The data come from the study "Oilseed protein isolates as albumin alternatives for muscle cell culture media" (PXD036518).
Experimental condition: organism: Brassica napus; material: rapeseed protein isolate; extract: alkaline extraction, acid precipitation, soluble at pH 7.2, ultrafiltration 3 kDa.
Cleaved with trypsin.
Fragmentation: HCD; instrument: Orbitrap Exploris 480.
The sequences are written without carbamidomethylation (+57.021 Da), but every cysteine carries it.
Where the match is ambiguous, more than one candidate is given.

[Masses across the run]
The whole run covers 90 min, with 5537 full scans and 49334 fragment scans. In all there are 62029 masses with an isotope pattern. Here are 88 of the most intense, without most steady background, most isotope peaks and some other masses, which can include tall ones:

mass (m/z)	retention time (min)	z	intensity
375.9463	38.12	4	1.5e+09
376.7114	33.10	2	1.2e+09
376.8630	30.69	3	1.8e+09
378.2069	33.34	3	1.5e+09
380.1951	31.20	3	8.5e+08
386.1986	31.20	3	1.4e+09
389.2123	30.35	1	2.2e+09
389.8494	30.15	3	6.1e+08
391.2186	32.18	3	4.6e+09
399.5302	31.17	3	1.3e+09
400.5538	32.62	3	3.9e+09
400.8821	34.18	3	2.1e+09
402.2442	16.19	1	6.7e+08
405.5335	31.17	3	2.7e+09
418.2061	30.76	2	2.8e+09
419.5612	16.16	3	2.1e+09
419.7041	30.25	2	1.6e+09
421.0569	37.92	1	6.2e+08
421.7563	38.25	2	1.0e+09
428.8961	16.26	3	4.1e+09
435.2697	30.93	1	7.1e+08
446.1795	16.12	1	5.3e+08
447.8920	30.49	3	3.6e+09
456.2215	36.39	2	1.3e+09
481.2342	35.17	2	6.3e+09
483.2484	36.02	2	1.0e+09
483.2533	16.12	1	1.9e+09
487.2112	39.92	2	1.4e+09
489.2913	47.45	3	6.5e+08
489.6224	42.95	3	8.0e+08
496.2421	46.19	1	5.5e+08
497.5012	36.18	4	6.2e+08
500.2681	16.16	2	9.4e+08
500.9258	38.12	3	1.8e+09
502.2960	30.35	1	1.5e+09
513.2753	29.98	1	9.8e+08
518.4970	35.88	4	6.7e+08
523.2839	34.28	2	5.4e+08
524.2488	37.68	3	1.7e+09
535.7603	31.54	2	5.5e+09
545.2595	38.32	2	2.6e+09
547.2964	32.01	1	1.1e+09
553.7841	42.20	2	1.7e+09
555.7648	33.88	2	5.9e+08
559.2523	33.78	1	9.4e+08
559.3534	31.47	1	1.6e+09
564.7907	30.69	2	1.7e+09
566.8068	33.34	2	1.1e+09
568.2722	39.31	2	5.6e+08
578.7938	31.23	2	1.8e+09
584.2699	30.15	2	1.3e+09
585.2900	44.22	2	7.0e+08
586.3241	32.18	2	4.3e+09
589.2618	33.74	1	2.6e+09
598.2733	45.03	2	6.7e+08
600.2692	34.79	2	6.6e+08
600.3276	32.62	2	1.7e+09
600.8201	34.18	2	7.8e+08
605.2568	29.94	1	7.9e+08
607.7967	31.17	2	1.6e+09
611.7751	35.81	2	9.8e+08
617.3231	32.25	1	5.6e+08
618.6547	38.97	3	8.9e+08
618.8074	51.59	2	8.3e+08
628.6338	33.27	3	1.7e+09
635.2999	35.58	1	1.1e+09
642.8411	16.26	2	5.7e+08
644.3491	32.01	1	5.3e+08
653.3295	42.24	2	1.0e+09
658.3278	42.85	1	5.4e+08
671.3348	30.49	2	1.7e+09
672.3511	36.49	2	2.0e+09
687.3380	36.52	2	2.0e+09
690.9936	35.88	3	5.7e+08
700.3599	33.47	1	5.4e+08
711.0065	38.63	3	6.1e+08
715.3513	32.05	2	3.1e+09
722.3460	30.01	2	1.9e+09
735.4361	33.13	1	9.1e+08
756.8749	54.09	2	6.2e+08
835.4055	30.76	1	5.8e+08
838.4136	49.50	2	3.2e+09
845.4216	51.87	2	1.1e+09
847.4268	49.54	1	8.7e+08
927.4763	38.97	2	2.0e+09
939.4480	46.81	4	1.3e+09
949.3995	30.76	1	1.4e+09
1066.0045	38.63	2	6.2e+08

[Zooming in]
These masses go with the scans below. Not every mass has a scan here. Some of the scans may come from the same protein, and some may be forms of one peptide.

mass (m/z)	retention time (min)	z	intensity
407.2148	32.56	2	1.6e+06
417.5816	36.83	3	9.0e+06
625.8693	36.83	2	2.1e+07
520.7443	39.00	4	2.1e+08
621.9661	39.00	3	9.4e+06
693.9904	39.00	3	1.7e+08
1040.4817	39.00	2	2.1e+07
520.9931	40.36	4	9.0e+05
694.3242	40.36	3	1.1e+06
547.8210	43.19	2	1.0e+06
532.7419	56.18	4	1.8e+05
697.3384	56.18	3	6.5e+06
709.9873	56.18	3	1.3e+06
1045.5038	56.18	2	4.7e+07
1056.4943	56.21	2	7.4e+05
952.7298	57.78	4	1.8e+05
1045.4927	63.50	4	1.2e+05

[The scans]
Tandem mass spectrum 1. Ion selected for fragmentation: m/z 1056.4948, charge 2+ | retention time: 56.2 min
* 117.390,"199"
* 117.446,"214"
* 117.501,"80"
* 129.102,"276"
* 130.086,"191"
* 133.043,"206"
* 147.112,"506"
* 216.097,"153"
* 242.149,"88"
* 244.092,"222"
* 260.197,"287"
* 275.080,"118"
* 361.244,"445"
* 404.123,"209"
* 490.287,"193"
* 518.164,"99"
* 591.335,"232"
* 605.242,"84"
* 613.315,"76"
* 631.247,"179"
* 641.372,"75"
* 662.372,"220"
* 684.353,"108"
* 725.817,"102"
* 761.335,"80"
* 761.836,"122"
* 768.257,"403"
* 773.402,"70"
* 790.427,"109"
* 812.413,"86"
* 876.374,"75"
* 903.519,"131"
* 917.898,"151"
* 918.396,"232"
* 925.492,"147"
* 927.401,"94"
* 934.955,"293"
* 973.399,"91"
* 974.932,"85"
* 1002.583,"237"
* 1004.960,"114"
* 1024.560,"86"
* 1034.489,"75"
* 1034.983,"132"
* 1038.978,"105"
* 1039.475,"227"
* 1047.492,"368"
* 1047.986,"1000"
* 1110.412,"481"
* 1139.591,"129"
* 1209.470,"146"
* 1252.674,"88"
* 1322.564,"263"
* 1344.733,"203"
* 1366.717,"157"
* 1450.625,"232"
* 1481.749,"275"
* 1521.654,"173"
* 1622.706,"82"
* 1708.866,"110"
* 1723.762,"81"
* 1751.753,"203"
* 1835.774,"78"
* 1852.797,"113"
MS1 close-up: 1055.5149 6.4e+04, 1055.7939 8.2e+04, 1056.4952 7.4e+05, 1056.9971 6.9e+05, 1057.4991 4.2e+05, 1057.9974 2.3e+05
Annotated peaks: -
Hits: none found

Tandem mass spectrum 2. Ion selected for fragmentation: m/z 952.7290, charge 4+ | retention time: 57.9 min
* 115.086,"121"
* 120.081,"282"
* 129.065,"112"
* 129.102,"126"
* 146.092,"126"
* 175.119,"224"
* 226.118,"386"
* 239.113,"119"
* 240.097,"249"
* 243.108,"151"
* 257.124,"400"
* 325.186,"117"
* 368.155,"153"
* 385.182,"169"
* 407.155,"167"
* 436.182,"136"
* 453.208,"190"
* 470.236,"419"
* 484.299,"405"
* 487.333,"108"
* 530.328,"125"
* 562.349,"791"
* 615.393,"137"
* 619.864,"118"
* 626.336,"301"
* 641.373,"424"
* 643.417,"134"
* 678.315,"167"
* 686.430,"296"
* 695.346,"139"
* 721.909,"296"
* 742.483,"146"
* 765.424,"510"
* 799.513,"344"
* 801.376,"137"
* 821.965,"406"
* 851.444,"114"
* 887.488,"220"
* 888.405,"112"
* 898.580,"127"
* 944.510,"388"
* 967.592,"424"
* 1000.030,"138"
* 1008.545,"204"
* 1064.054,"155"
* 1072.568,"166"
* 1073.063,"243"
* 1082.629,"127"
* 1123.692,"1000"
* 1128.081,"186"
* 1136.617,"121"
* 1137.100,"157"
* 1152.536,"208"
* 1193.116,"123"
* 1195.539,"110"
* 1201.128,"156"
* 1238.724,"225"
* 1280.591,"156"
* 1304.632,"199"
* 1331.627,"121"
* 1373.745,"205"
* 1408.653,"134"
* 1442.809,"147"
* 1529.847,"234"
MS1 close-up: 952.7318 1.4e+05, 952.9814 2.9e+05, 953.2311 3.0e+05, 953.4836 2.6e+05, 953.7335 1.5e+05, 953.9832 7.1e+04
Annotated peaks:
| m/z | ion |
|---|---|
| 530.328 | y5 |
| 643.417 | y6 +L |
| 742.483 | y7 +V |
| 967.592 | y9 +PQ |
| 484.299 | y9++ |
| 1082.629 | y10 +D |
| 470.236 | b5 |
| 695.346 | b7 +PQ |
| 129.102 | y1-H2O |
| 453.208 | b5-NH3 |
| 678.315 | b7-NH3 |
| 120.081 | Imm-F |
Hits:
  LAGNNPQGGFGGPQQQQPQQNM[+15.9949]LNGFDPQVLAQALK selected as M+1 - long shot
  LAGNNPQGGFGGPQQQQPQQNM[+15.9949]LN[+0.9840]GFDPQVLAQALK - long shot

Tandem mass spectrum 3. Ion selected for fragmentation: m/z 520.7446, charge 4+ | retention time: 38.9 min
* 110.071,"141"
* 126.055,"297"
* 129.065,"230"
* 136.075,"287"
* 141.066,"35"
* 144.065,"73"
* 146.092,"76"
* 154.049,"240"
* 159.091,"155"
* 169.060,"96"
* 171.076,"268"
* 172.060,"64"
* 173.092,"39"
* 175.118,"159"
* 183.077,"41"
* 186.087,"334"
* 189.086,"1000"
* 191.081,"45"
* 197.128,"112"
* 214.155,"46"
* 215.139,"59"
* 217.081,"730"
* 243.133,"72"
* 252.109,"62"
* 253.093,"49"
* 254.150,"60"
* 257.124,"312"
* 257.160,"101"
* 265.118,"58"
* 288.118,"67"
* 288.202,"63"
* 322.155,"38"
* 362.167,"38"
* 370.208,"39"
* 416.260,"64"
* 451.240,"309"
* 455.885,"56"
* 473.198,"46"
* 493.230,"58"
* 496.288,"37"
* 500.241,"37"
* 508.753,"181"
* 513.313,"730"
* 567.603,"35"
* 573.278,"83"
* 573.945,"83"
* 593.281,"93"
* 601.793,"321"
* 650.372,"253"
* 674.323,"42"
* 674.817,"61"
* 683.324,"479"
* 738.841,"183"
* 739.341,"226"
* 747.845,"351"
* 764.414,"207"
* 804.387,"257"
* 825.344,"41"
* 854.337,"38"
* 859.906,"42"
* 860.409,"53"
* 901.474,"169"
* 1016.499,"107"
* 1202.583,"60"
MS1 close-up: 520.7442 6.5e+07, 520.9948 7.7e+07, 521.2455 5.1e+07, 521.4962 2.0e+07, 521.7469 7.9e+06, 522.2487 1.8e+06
Annotated peaks:
| m/z | ion |
|---|---|
| 175.118 | y1 +R |
| 288.202 | y2 +I |
| 416.260 | y3 +Q |
| 513.313 | y4 +P |
| 257.160 | y4++ |
| 650.372 | y5 +H |
| 764.414 | y6 +N |
| 901.474 | y7 +H |
| 451.240 | y7++ |
| 1016.499 | y8 +D |
| 508.753 | y8++ |
| 1202.583 | y9 +W |
| 601.793 | y9++ |
| 683.324 | y10++ +Y |
| 455.885 | y10+++ |
| 747.845 | y11++ +E |
| 804.387 | y12++ +I |
| 217.081 | b2 +SE |
| 288.118 | b3 +A |
| 473.198 | b5 +GQ |
| 496.288 | y4-NH3 |
| 500.241 | y8-NH3++ |
| 593.281 | y9-NH3++ |
| 674.323 | y10-H2O++ |
| 674.817 | y10-NH3++ |
| 738.841 | y11-H2O++ |
| 859.906 | y13-NH3++ |
| 189.086 | a2 |
| 129.065 | int(AG) |
| 186.087 | int(GQ) |
| 215.139 | int(IE-CO) |
| 243.133 | int(IE) |
| 252.109 | int(HN) |
| 253.093 | int(DH) |
| 257.124 | int(AGQ) |
| 370.208 | int(AGQI) |
| 110.071 | Imm-H |
| 136.075 | Imm-Y |
| 159.091 | Imm-W |
| 739.341 | y11-H2O++ 13C |
| 860.409 | y13-NH3++ 13C |
Hits:
  SEAGQIEYWDHNHPQIR - near certain

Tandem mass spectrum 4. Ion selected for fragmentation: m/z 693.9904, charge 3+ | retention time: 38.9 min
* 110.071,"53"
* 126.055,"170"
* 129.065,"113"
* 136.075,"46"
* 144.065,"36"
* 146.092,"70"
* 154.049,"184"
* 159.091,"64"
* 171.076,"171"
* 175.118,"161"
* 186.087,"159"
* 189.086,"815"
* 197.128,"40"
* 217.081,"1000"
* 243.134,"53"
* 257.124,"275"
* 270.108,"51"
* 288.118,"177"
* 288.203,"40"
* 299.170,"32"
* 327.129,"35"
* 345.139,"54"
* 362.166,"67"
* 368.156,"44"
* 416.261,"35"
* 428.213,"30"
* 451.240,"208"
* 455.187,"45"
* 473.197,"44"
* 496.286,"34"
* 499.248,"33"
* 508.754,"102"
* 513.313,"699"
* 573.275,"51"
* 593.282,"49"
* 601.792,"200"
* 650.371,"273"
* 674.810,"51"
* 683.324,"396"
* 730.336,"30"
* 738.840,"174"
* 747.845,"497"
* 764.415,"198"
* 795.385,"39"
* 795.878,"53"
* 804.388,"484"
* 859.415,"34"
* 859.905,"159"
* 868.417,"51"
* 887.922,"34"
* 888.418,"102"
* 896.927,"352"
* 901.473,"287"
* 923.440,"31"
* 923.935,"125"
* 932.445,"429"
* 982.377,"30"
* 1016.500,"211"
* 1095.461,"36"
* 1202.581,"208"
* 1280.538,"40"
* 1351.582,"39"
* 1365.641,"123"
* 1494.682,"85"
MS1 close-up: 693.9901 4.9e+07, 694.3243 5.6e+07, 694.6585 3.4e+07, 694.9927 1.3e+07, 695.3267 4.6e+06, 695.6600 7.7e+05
Same neutral mass as scan 3, in a different charge state and at about the same time. Shared peaks include scan 3's y7++, y8, y8++, y9, y9++, y10++, y11++ and y12++.
Annotated peaks:
| m/z | ion |
|---|---|
| 175.118 | y1 +R |
| 288.203 | y2 +I |
| 416.261 | y3 +Q |
| 513.313 | y4 +P |
| 650.371 | y5 +H |
| 764.415 | y6 +N |
| 901.473 | y7 +H |
| 451.240 | y7++ |
| 1016.500 | y8 +D |
| 508.754 | y8++ |
| 1202.581 | y9 +W |
| 601.792 | y9++ |
| 1365.641 | y10 +Y |
| 683.324 | y10++ |
| 1494.682 | y11 +E |
| 747.845 | y11++ |
| 804.388 | y12++ +I |
| 868.417 | y13++ +Q |
| 896.927 | y14++ +G |
| 932.445 | y15++ +A |
| 217.081 | b2 +SE |
| 288.118 | b3 +A |
| 345.139 | b4 +G |
| 473.197 | b5 +Q |
| 496.286 | y4-NH3 |
| 593.282 | y9-NH3++ |
| 674.810 | y10-NH3++ |
| 738.840 | y11-H2O++ |
| 795.385 | y12-H2O++ |
| 795.878 | y12-NH3++ |
| 859.415 | y13-H2O++ |
| 859.905 | y13-NH3++ |
| 887.922 | y14-H2O++ |
| 888.418 | y14-NH3++ |
| 923.440 | y15-H2O++ |
| 923.935 | y15-NH3++ |
| 270.108 | b3-H2O |
| 327.129 | b4-H2O |
| 455.187 | b5-H2O |
| 189.086 | a2 |
| 129.065 | int(AG) |
| 186.087 | int(GQ) |
| 243.134 | int(IE) |
| 257.124 | int(AGQ) |
| 299.170 | int(GQI) |
| 428.213 | int(GQIE) |
| 110.071 | Imm-H |
| 136.075 | Imm-Y |
| 159.091 | Imm-W |
Hits:
  SEAGQIEYWDHNHPQIR - near certain

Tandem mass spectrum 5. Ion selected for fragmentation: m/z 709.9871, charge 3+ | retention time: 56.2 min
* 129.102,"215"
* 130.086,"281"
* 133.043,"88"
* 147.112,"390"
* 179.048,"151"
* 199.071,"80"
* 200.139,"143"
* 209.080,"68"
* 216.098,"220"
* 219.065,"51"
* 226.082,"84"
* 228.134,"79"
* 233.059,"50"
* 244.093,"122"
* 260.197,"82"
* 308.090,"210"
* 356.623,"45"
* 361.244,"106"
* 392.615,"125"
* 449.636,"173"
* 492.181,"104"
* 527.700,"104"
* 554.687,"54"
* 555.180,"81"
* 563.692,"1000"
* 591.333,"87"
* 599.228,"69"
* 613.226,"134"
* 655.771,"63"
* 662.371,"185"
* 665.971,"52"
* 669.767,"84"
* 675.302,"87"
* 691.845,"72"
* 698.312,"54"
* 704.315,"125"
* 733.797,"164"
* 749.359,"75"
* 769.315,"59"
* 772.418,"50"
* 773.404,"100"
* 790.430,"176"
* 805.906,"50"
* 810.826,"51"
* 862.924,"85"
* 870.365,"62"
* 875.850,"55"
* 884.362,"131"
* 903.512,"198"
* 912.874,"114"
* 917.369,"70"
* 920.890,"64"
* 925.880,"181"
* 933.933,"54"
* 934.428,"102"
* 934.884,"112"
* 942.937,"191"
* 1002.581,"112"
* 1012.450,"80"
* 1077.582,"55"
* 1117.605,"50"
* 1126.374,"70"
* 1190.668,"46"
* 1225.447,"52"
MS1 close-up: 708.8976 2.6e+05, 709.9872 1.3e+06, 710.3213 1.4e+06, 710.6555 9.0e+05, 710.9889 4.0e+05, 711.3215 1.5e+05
Annotated peaks:
| m/z | ion |
|---|---|
| 147.112 | y1 +K |
| 260.197 | y2 +I |
| 361.244 | y3 +T |
| 591.333 | y5 +TE |
| 662.371 | y6 +A |
| 790.430 | y7 +Q |
| 903.512 | y8 +L |
| 1002.581 | y9 +V |
| 1117.605 | y10 +D |
| 749.359 | y13++ +D[+37.9469]NL |
| 805.906 | y14++ +L |
| 862.924 | y15++ +N |
| 942.937 | y16++ +C |
| 244.093 | b2 +NE |
| 1126.374 | b9 |
| 1225.447 | b10 +V |
| 129.102 | y1-H2O |
| 130.086 | y1-NH3 |
| 772.418 | y7-H2O |
| 773.404 | y7-NH3 |
| 933.933 | y16-H2O++ |
| 934.428 | y16-NH3++ |
| 226.082 | b2-H2O |
| 216.098 | a2 |
| 704.315 | precursor-NH3+++ |
| 133.043 | Imm-C(cam) |
Hits:
  NECNLDNLDVLQATETIK plus a calcium ion in place of two protons (+37.947 Da), site not determined - very likely

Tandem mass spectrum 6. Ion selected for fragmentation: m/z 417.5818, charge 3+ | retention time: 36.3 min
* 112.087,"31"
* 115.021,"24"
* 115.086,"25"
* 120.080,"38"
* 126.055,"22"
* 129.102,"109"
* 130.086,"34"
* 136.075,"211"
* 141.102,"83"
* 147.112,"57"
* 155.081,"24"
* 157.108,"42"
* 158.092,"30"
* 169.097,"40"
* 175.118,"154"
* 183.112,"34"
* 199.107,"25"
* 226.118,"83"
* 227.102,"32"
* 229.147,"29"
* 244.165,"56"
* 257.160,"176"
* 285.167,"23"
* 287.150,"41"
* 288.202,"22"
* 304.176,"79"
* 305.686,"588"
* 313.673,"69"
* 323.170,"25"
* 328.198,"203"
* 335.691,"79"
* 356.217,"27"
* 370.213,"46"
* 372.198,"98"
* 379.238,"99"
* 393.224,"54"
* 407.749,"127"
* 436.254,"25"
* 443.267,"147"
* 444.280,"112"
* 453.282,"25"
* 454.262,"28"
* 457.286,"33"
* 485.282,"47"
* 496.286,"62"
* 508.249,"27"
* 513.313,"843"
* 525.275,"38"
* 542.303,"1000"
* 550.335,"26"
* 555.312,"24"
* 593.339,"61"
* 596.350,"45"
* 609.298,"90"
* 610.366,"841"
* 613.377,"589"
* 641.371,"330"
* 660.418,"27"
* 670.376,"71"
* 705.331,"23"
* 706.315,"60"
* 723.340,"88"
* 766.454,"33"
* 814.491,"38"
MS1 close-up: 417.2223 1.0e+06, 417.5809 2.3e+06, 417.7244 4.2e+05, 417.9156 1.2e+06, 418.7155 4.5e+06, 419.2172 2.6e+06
Annotated peaks:
| m/z | ion |
|---|---|
| 175.118 | y1 +R |
| 288.202 | y2 +L |
| 513.313 | y4 +PQ |
| 257.160 | y4++ |
| 610.366 | y5 +P |
| 305.686 | y5++ |
| 766.454 | y7 +GV |
| 285.167 | b2 +RQ |
| 372.198 | b3 +S |
| 485.282 | b4 +L |
| 542.303 | b5 +G |
| 641.371 | b6 +V |
| 157.108 | y1-H2O |
| 158.092 | y1-NH3 |
| 496.286 | y4-NH3 |
| 593.339 | y5-NH3 |
| 525.275 | b5-NH3 |
| 457.286 | a4 |
| 613.377 | a6 |
| 226.118 | int(PQ) |
| 323.170 | int(PPQ) |
| 436.254 | int(PPQL) |
| 112.087 | Imm-R-NH3 |
Hits:
  RQSLGVPPQLR - near certain

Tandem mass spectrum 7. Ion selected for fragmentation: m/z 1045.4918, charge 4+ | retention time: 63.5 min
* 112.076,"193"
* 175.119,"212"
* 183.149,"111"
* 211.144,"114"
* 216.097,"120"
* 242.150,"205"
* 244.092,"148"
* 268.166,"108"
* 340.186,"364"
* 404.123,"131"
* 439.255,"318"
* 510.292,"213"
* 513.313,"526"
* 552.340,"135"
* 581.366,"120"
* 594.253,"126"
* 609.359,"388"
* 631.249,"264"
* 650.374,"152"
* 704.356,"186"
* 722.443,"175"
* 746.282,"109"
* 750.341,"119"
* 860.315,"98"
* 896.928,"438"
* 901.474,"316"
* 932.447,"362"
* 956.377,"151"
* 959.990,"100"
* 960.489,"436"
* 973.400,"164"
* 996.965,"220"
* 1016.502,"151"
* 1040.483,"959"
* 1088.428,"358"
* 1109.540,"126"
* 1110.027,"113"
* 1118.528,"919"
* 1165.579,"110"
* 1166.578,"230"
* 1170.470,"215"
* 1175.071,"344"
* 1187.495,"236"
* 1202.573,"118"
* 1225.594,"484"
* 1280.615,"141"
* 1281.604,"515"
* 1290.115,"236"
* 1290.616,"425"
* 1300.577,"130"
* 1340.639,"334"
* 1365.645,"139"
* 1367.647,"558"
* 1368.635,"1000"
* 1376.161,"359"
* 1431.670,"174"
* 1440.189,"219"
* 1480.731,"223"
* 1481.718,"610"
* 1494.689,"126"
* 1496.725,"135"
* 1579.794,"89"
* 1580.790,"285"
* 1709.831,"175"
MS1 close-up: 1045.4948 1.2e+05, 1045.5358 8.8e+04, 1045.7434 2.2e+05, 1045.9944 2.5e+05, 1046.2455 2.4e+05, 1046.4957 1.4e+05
Relative to scan 4, the neutral mass is about 2098.99 Da heavier. Shared peaks include scan 4's y5, y7, y8, y9, y10, y11, y14++ and y15++.
Annotated peaks:
| m/z | ion |
|---|---|
| 175.119 | y1 +R |
| 513.313 | y4 +PQI |
| 650.374 | y5 +H |
| 901.474 | y7 +HN |
| 1016.502 | y8 +D |
| 1202.573 | y9 +W |
| 1365.645 | y10 +Y |
| 1494.689 | y11 +E |
| 896.928 | y14++ +GQI |
| 932.447 | y15++ +A |
| 996.965 | y16++ +E |
| 1040.483 | y17++ +S |
| 1118.528 | y18++ +K[+27.9949] |
| 1175.071 | y19++ +I |
| 1225.594 | y20++ +T |
| 1290.115 | y21++ +E |
| 1340.639 | y22++ +T |
| 1376.161 | y23++ +A |
| 1440.189 | y24++ +Q |
| 1496.725 | y25++ +L |
| 244.092 | b2 +NE |
| 404.123 | b3 +C |
| 631.249 | b5 +NL |
| 746.282 | b6 +D |
| 860.315 | b7 +N |
| 973.400 | b8 +L |
| 1088.428 | b9 +D |
| 1187.495 | b10 +V |
| 1300.577 | b11 +L |
| 1281.604 | y21-NH3++ |
| 1367.647 | y23-NH3++ |
| 1431.670 | y24-NH3++ |
| 956.377 | b8-NH3 |
| 1170.470 | b10-NH3 |
| 216.097 | a2 |
| 242.150 | int(LQ) |
| 1290.616 | y21++ 13C |
Hits:
  NECNLDNLDVLQATETIK[+27.9949]SEAGQIEYWDHNHPQIR - very likely

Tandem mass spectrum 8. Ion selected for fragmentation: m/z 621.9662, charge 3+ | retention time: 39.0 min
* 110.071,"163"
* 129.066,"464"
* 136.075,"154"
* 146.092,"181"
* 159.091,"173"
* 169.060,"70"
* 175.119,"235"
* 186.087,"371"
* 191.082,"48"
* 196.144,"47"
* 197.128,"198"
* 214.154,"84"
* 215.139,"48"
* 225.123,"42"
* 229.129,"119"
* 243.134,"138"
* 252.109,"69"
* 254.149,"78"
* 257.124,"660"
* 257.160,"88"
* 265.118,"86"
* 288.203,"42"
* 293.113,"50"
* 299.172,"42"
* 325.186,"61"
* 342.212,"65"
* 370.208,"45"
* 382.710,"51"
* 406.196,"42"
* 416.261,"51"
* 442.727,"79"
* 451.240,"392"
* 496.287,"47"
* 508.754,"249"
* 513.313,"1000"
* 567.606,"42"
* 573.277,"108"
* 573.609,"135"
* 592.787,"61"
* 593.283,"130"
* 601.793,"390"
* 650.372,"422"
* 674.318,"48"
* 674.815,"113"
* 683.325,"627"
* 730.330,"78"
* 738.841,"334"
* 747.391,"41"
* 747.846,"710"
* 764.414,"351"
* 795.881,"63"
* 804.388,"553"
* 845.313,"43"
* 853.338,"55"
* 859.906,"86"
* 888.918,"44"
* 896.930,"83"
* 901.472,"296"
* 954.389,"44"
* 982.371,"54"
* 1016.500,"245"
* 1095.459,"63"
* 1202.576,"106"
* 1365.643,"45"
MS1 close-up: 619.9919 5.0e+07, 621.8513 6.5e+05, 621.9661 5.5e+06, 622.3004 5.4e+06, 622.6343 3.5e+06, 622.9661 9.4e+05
Relative to scan 3, this peptide measures about 216.07 Da lighter. The two peak together, so the shorter may have broken off the longer in the ion source. The peaks in common include that scan's y7++, y8, y8++, y9, y9++, y10++, y11++ and y12++. Shifted by that mass: that scan's b5 to 257.124 (b3 here).
Annotated peaks:
| m/z | ion |
|---|---|
| 175.119 | y1 +R |
| 288.203 | y2 +I |
| 416.261 | y3 +Q |
| 513.313 | y4 +P |
| 257.160 | y4++ |
| 650.372 | y5 +H |
| 764.414 | y6 +N |
| 382.710 | y6++ |
| 901.472 | y7 +H |
| 451.240 | y7++ |
| 1016.500 | y8 +D |
| 508.754 | y8++ |
| 1202.576 | y9 +W |
| 601.793 | y9++ |
| 1365.643 | y10 +Y |
| 683.325 | y10++ |
| 747.846 | y11++ +E |
| 804.388 | y12++ +I |
| 896.930 | y14++ +GQ |
| 129.066 | b2 +AG |
| 257.124 | b3 +Q |
| 370.208 | b4 +I |
| 496.287 | y4-NH3 |
| 747.391 | y6-NH3 |
| 442.727 | y7-NH3++ |
| 592.787 | y9-H2O++ |
| 593.283 | y9-NH3++ |
| 674.318 | y10-H2O++ |
| 674.815 | y10-NH3++ |
| 738.841 | y11-H2O++ |
| 795.881 | y12-NH3++ |
| 859.906 | y13-NH3++ |
| 229.129 | a3 |
| 342.212 | a4 |
| 186.087 | int(GQ) |
| 215.139 | int(IE-CO) |
| 225.123 | int(IE-H2O) |
| 243.134 | int(IE) |
| 252.109 | int(HN) |
| 265.118 | int(EY-CO) |
| 293.113 | int(EY) |
| 299.172 | int(GQI) |
| 406.196 | int(IEY) |
| 110.071 | Imm-H |
| 136.075 | Imm-Y |
| 159.091 | Imm-W |
Hits:
  AGQIEYWDHNHPQIR - near certain

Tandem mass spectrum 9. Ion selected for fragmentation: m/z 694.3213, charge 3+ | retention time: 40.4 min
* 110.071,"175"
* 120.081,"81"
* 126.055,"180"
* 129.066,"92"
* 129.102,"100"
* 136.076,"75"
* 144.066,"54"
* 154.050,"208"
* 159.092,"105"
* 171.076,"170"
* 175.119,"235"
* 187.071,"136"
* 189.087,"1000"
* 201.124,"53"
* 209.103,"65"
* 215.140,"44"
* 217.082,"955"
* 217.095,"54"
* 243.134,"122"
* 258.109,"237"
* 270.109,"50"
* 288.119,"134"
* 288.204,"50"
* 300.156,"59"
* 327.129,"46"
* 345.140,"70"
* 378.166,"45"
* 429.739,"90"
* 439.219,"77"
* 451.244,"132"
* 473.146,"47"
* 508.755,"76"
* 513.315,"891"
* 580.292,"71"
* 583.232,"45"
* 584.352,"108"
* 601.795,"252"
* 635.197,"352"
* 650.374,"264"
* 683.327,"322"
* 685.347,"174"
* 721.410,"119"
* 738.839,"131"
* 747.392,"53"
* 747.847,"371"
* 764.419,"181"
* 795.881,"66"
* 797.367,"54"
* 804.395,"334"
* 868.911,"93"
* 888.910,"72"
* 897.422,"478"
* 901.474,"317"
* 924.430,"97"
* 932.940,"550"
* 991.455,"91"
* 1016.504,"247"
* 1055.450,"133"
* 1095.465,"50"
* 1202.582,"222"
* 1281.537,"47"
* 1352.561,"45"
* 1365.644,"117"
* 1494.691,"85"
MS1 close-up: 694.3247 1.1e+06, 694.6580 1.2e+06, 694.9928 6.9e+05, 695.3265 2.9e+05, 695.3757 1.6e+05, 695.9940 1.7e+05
Relative to scan 4, this peptide measures about 0.99 Da heavier. The peaks in common include that scan's y8++, y9, y9++, y10, y10++, y11, y11++ and y12++. Moved by the same mass, divided by the ion's charge: that scan's y13++ to 868.911, y14++ to 897.422, y15++ to 932.940.
Annotated peaks:
| m/z | ion |
|---|---|
| 175.119 | y1 +R |
| 288.204 | y2 +I |
| 513.315 | y4 +PQ |
| 650.374 | y5 +H |
| 764.419 | y6 +N |
| 901.474 | y7 +H |
| 451.244 | y7++ |
| 1016.504 | y8 +D |
| 508.755 | y8++ |
| 1202.582 | y9 +W |
| 601.795 | y9++ |
| 1365.644 | y10 +Y |
| 683.327 | y10++ |
| 1494.691 | y11 +E |
| 747.847 | y11++ |
| 804.395 | y12++ +I |
| 868.911 | y13++ +Q[+0.9840] |
| 897.422 | y14++ +G |
| 932.940 | y15++ +A |
| 217.082 | b2 +SE |
| 288.119 | b3 +A |
| 345.140 | b4 +G |
| 747.392 | y6-NH3 |
| 738.839 | y11-H2O++ |
| 795.881 | y12-NH3++ |
| 888.910 | y14-NH3++ |
| 924.430 | y15-NH3++ |
| 270.109 | b3-H2O |
| 327.129 | b4-H2O |
| 189.087 | a2 |
| 129.066 | int(AG) |
| 187.071 | int(GQ[+0.9840]) |
| 215.140 | int(Q[+0.9840]I-CO) |
| 243.134 | int(Q[+0.9840]I) |
| 258.109 | int(EAG) |
| 300.156 | int(GQ[+0.9840]I) |
| 110.071 | Imm-H |
| 136.076 | Imm-Y |
| 159.092 | Imm-W |
Hits:
  SEAGQ[+0.9840]IEYWDHNHPQIR - near certain

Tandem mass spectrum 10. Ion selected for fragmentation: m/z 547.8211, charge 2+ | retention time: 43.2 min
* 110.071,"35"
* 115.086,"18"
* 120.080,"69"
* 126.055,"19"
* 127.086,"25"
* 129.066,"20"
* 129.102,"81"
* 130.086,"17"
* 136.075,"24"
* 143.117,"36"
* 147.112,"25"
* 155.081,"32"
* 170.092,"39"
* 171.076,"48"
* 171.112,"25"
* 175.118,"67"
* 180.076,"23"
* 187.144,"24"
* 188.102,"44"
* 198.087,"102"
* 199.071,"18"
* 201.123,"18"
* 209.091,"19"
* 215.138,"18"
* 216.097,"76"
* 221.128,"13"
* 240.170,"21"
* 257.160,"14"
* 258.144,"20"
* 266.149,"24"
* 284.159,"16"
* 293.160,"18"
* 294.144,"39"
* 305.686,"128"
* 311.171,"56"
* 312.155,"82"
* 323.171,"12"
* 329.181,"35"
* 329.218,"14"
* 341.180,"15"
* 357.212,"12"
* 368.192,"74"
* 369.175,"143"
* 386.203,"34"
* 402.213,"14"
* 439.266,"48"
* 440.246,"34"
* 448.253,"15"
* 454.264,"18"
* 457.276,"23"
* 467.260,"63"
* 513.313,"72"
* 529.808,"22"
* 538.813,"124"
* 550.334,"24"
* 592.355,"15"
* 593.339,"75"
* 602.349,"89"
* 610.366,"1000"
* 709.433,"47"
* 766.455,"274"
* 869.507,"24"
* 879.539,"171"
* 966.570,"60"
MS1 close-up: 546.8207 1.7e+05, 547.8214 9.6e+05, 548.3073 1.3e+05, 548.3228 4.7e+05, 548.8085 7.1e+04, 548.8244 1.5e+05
Relative to scan 6, the neutral mass is about 156.10 Da lighter. Shared peaks include scan 6's y1, y4, y5, y5++ and y7. Moved by the same mass: scan 6's b3 to 216.097 (b2 here), b4 to 329.181 (b3 here), b5 to 386.203 (b4 here).
Annotated peaks:
| m/z | ion |
|---|---|
| 175.118 | y1 +R |
| 513.313 | y4 +PQL |
| 610.366 | y5 +P |
| 305.686 | y5++ |
| 709.433 | y6 +V |
| 766.455 | y7 +G |
| 879.539 | y8 +L |
| 966.570 | y9 +S |
| 216.097 | b2 +QS |
| 329.181 | b3 +L |
| 386.203 | b4 +G |
| 593.339 | y5-NH3 |
| 198.087 | b2-H2O |
| 199.071 | b2-NH3 |
| 311.171 | b3-H2O |
| 312.155 | b3-NH3 |
| 368.192 | b4-H2O |
| 369.175 | b4-NH3 |
| 467.260 | b5-H2O |
| 188.102 | a2 |
| 538.813 | precursor-H2O++ |
| 143.117 | int(LG-CO) |
| 171.112 | int(LG) |
| 201.123 | int(SL) |
| 258.144 | int(SLG) |
| 323.171 | int(PPQ) |
| 357.212 | int(SLGV) |
Hits:
  QSLGVPPQLR - near certain

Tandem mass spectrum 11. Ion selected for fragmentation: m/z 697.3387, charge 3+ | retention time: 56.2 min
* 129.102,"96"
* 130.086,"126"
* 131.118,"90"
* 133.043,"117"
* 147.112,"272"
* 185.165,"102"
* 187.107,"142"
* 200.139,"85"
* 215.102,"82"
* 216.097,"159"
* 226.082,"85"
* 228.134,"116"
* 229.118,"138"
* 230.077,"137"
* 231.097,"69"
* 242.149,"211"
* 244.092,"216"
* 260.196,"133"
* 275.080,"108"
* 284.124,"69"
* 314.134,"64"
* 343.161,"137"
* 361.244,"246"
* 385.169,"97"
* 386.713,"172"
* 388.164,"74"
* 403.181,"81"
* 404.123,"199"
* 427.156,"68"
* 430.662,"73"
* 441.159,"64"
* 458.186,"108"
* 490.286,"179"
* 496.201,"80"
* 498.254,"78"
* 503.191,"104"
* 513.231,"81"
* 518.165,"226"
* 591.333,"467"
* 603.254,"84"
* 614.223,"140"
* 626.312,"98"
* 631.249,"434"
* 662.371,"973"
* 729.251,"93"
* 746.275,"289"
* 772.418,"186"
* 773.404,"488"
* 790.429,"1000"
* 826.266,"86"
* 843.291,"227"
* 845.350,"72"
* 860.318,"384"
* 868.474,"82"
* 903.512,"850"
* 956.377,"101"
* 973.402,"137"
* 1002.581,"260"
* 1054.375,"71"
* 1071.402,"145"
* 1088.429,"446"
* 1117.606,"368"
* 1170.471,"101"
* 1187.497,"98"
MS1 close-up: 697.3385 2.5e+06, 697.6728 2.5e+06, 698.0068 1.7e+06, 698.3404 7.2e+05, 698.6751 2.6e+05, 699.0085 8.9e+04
Compared with scan 5, the neutral mass is about 37.95 Da lighter. The peaks in common include that scan's y2, y3, y5, y6, y7, y8, y9 and y10. Shifted by that mass: that scan's b9 to 1088.429, b10 to 1187.497.
Annotated peaks:
| m/z | ion |
|---|---|
| 147.112 | y1 +K |
| 260.196 | y2 +I |
| 361.244 | y3 +T |
| 490.286 | y4 +E |
| 591.333 | y5 +T |
| 662.371 | y6 +A |
| 790.429 | y7 +Q |
| 903.512 | y8 +L |
| 1002.581 | y9 +V |
| 1117.606 | y10 +D |
| 244.092 | b2 +NE |
| 404.123 | b3 +C |
| 518.165 | b4 +N |
| 631.249 | b5 +L |
| 746.275 | b6 +D |
| 860.318 | b7 +N |
| 973.402 | b8 +L |
| 1088.429 | b9 +D |
| 1187.497 | b10 +V |
| 129.102 | y1-H2O |
| 130.086 | y1-NH3 |
| 772.418 | y7-H2O |
| 773.404 | y7-NH3 |
| 386.713 | y7-H2O++ |
| 226.082 | b2-H2O |
| 614.223 | b5-NH3 |
| 729.251 | b6-NH3 |
| 843.291 | b7-NH3 |
| 956.377 | b8-NH3 |
| 1071.402 | b9-NH3 |
| 1170.471 | b10-NH3 |
| 216.097 | a2 |
| 603.254 | a5 |
| 187.107 | int(DV-CO) |
| 200.139 | int(NL-CO) |
| 215.102 | int(DV) |
| 228.134 | int(NL) |
| 229.118 | int(LD) |
| 230.077 | int(DN) |
| 231.097 | int(TE) |
| 242.149 | int(LQ) |
| 275.080 | int(CN) |
| 343.161 | int(NLD) |
| 388.164 | int(CNL) |
| 403.181 | int(ATET) |
| 458.186 | int(DNLD) |
| 503.191 | int(CNLD) |
| 133.043 | Imm-C(cam) |
Hits:
  NECNLDNLDVLQATETIK - near certain

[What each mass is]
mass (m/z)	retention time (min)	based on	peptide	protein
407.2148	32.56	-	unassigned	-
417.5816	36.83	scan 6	RQSLGVPPQLR	11S globulin (A0A078FMU9)
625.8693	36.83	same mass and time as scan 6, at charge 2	RQSLGVPPQLR	11S globulin (A0A078FMU9)
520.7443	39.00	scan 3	SEAGQIEYWDHNHPQIR	a variant or close relative of 11S globulin (A0A078FMU9)
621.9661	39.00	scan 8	AGQIEYWDHNHPQIR	a variant or close relative of 11S globulin (A0A078FMU9)
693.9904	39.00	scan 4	SEAGQIEYWDHNHPQIR	a variant or close relative of 11S globulin (A0A078FMU9)
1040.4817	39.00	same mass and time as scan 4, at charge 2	SEAGQIEYWDHNHPQIR	a variant or close relative of 11S globulin (A0A078FMU9)
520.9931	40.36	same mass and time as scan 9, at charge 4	SEAGQ[+0.9840]IEYWDHNHPQIR	a variant or close relative of 11S globulin (A0A078FMU9)
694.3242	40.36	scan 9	SEAGQ[+0.9840]IEYWDHNHPQIR	a variant or close relative of 11S globulin (A0A078FMU9)
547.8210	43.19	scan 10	QSLGVPPQLR	11S globulin (A0A078FMU9)
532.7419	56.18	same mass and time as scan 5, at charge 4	NECNLDNLDVLQATETIK with a calcium ion in place of two protons (+37.947 Da) (unlocalised)	11S globulin (A0A078FMU9)
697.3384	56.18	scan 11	NECNLDNLDVLQATETIK	11S globulin (A0A078FMU9)
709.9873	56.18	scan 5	NECNLDNLDVLQATETIK, carrying a calcium ion in place of two protons (+37.947 Da) at an undetermined site	11S globulin (A0A078FMU9)
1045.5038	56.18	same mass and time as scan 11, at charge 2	NECNLDNLDVLQATETIK	11S globulin (A0A078FMU9)
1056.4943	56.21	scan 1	unassigned	-
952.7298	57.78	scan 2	LAGNNPQGGFGGPQQQQPQQNM[+15.9949]LNGFDPQVLAQALK selected as M+1 (only a guess)	a variant or close relative of 11S globulin (A0A078FMU9), if the peptide is right
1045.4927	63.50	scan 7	NECNLDNLDVLQATETIK[+27.9949]SEAGQIEYWDHNHPQIR	a variant or close relative of 11S globulin (A0A078FMU9)

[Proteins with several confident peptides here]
- Scans 3, 4, 5, 6, 7, 8, 9, 10 and 11: 6 peptides of 11S globulin (BnaA08g13680D, A0A078FMU9) or of its close relatives. Scan 2 may belong here too.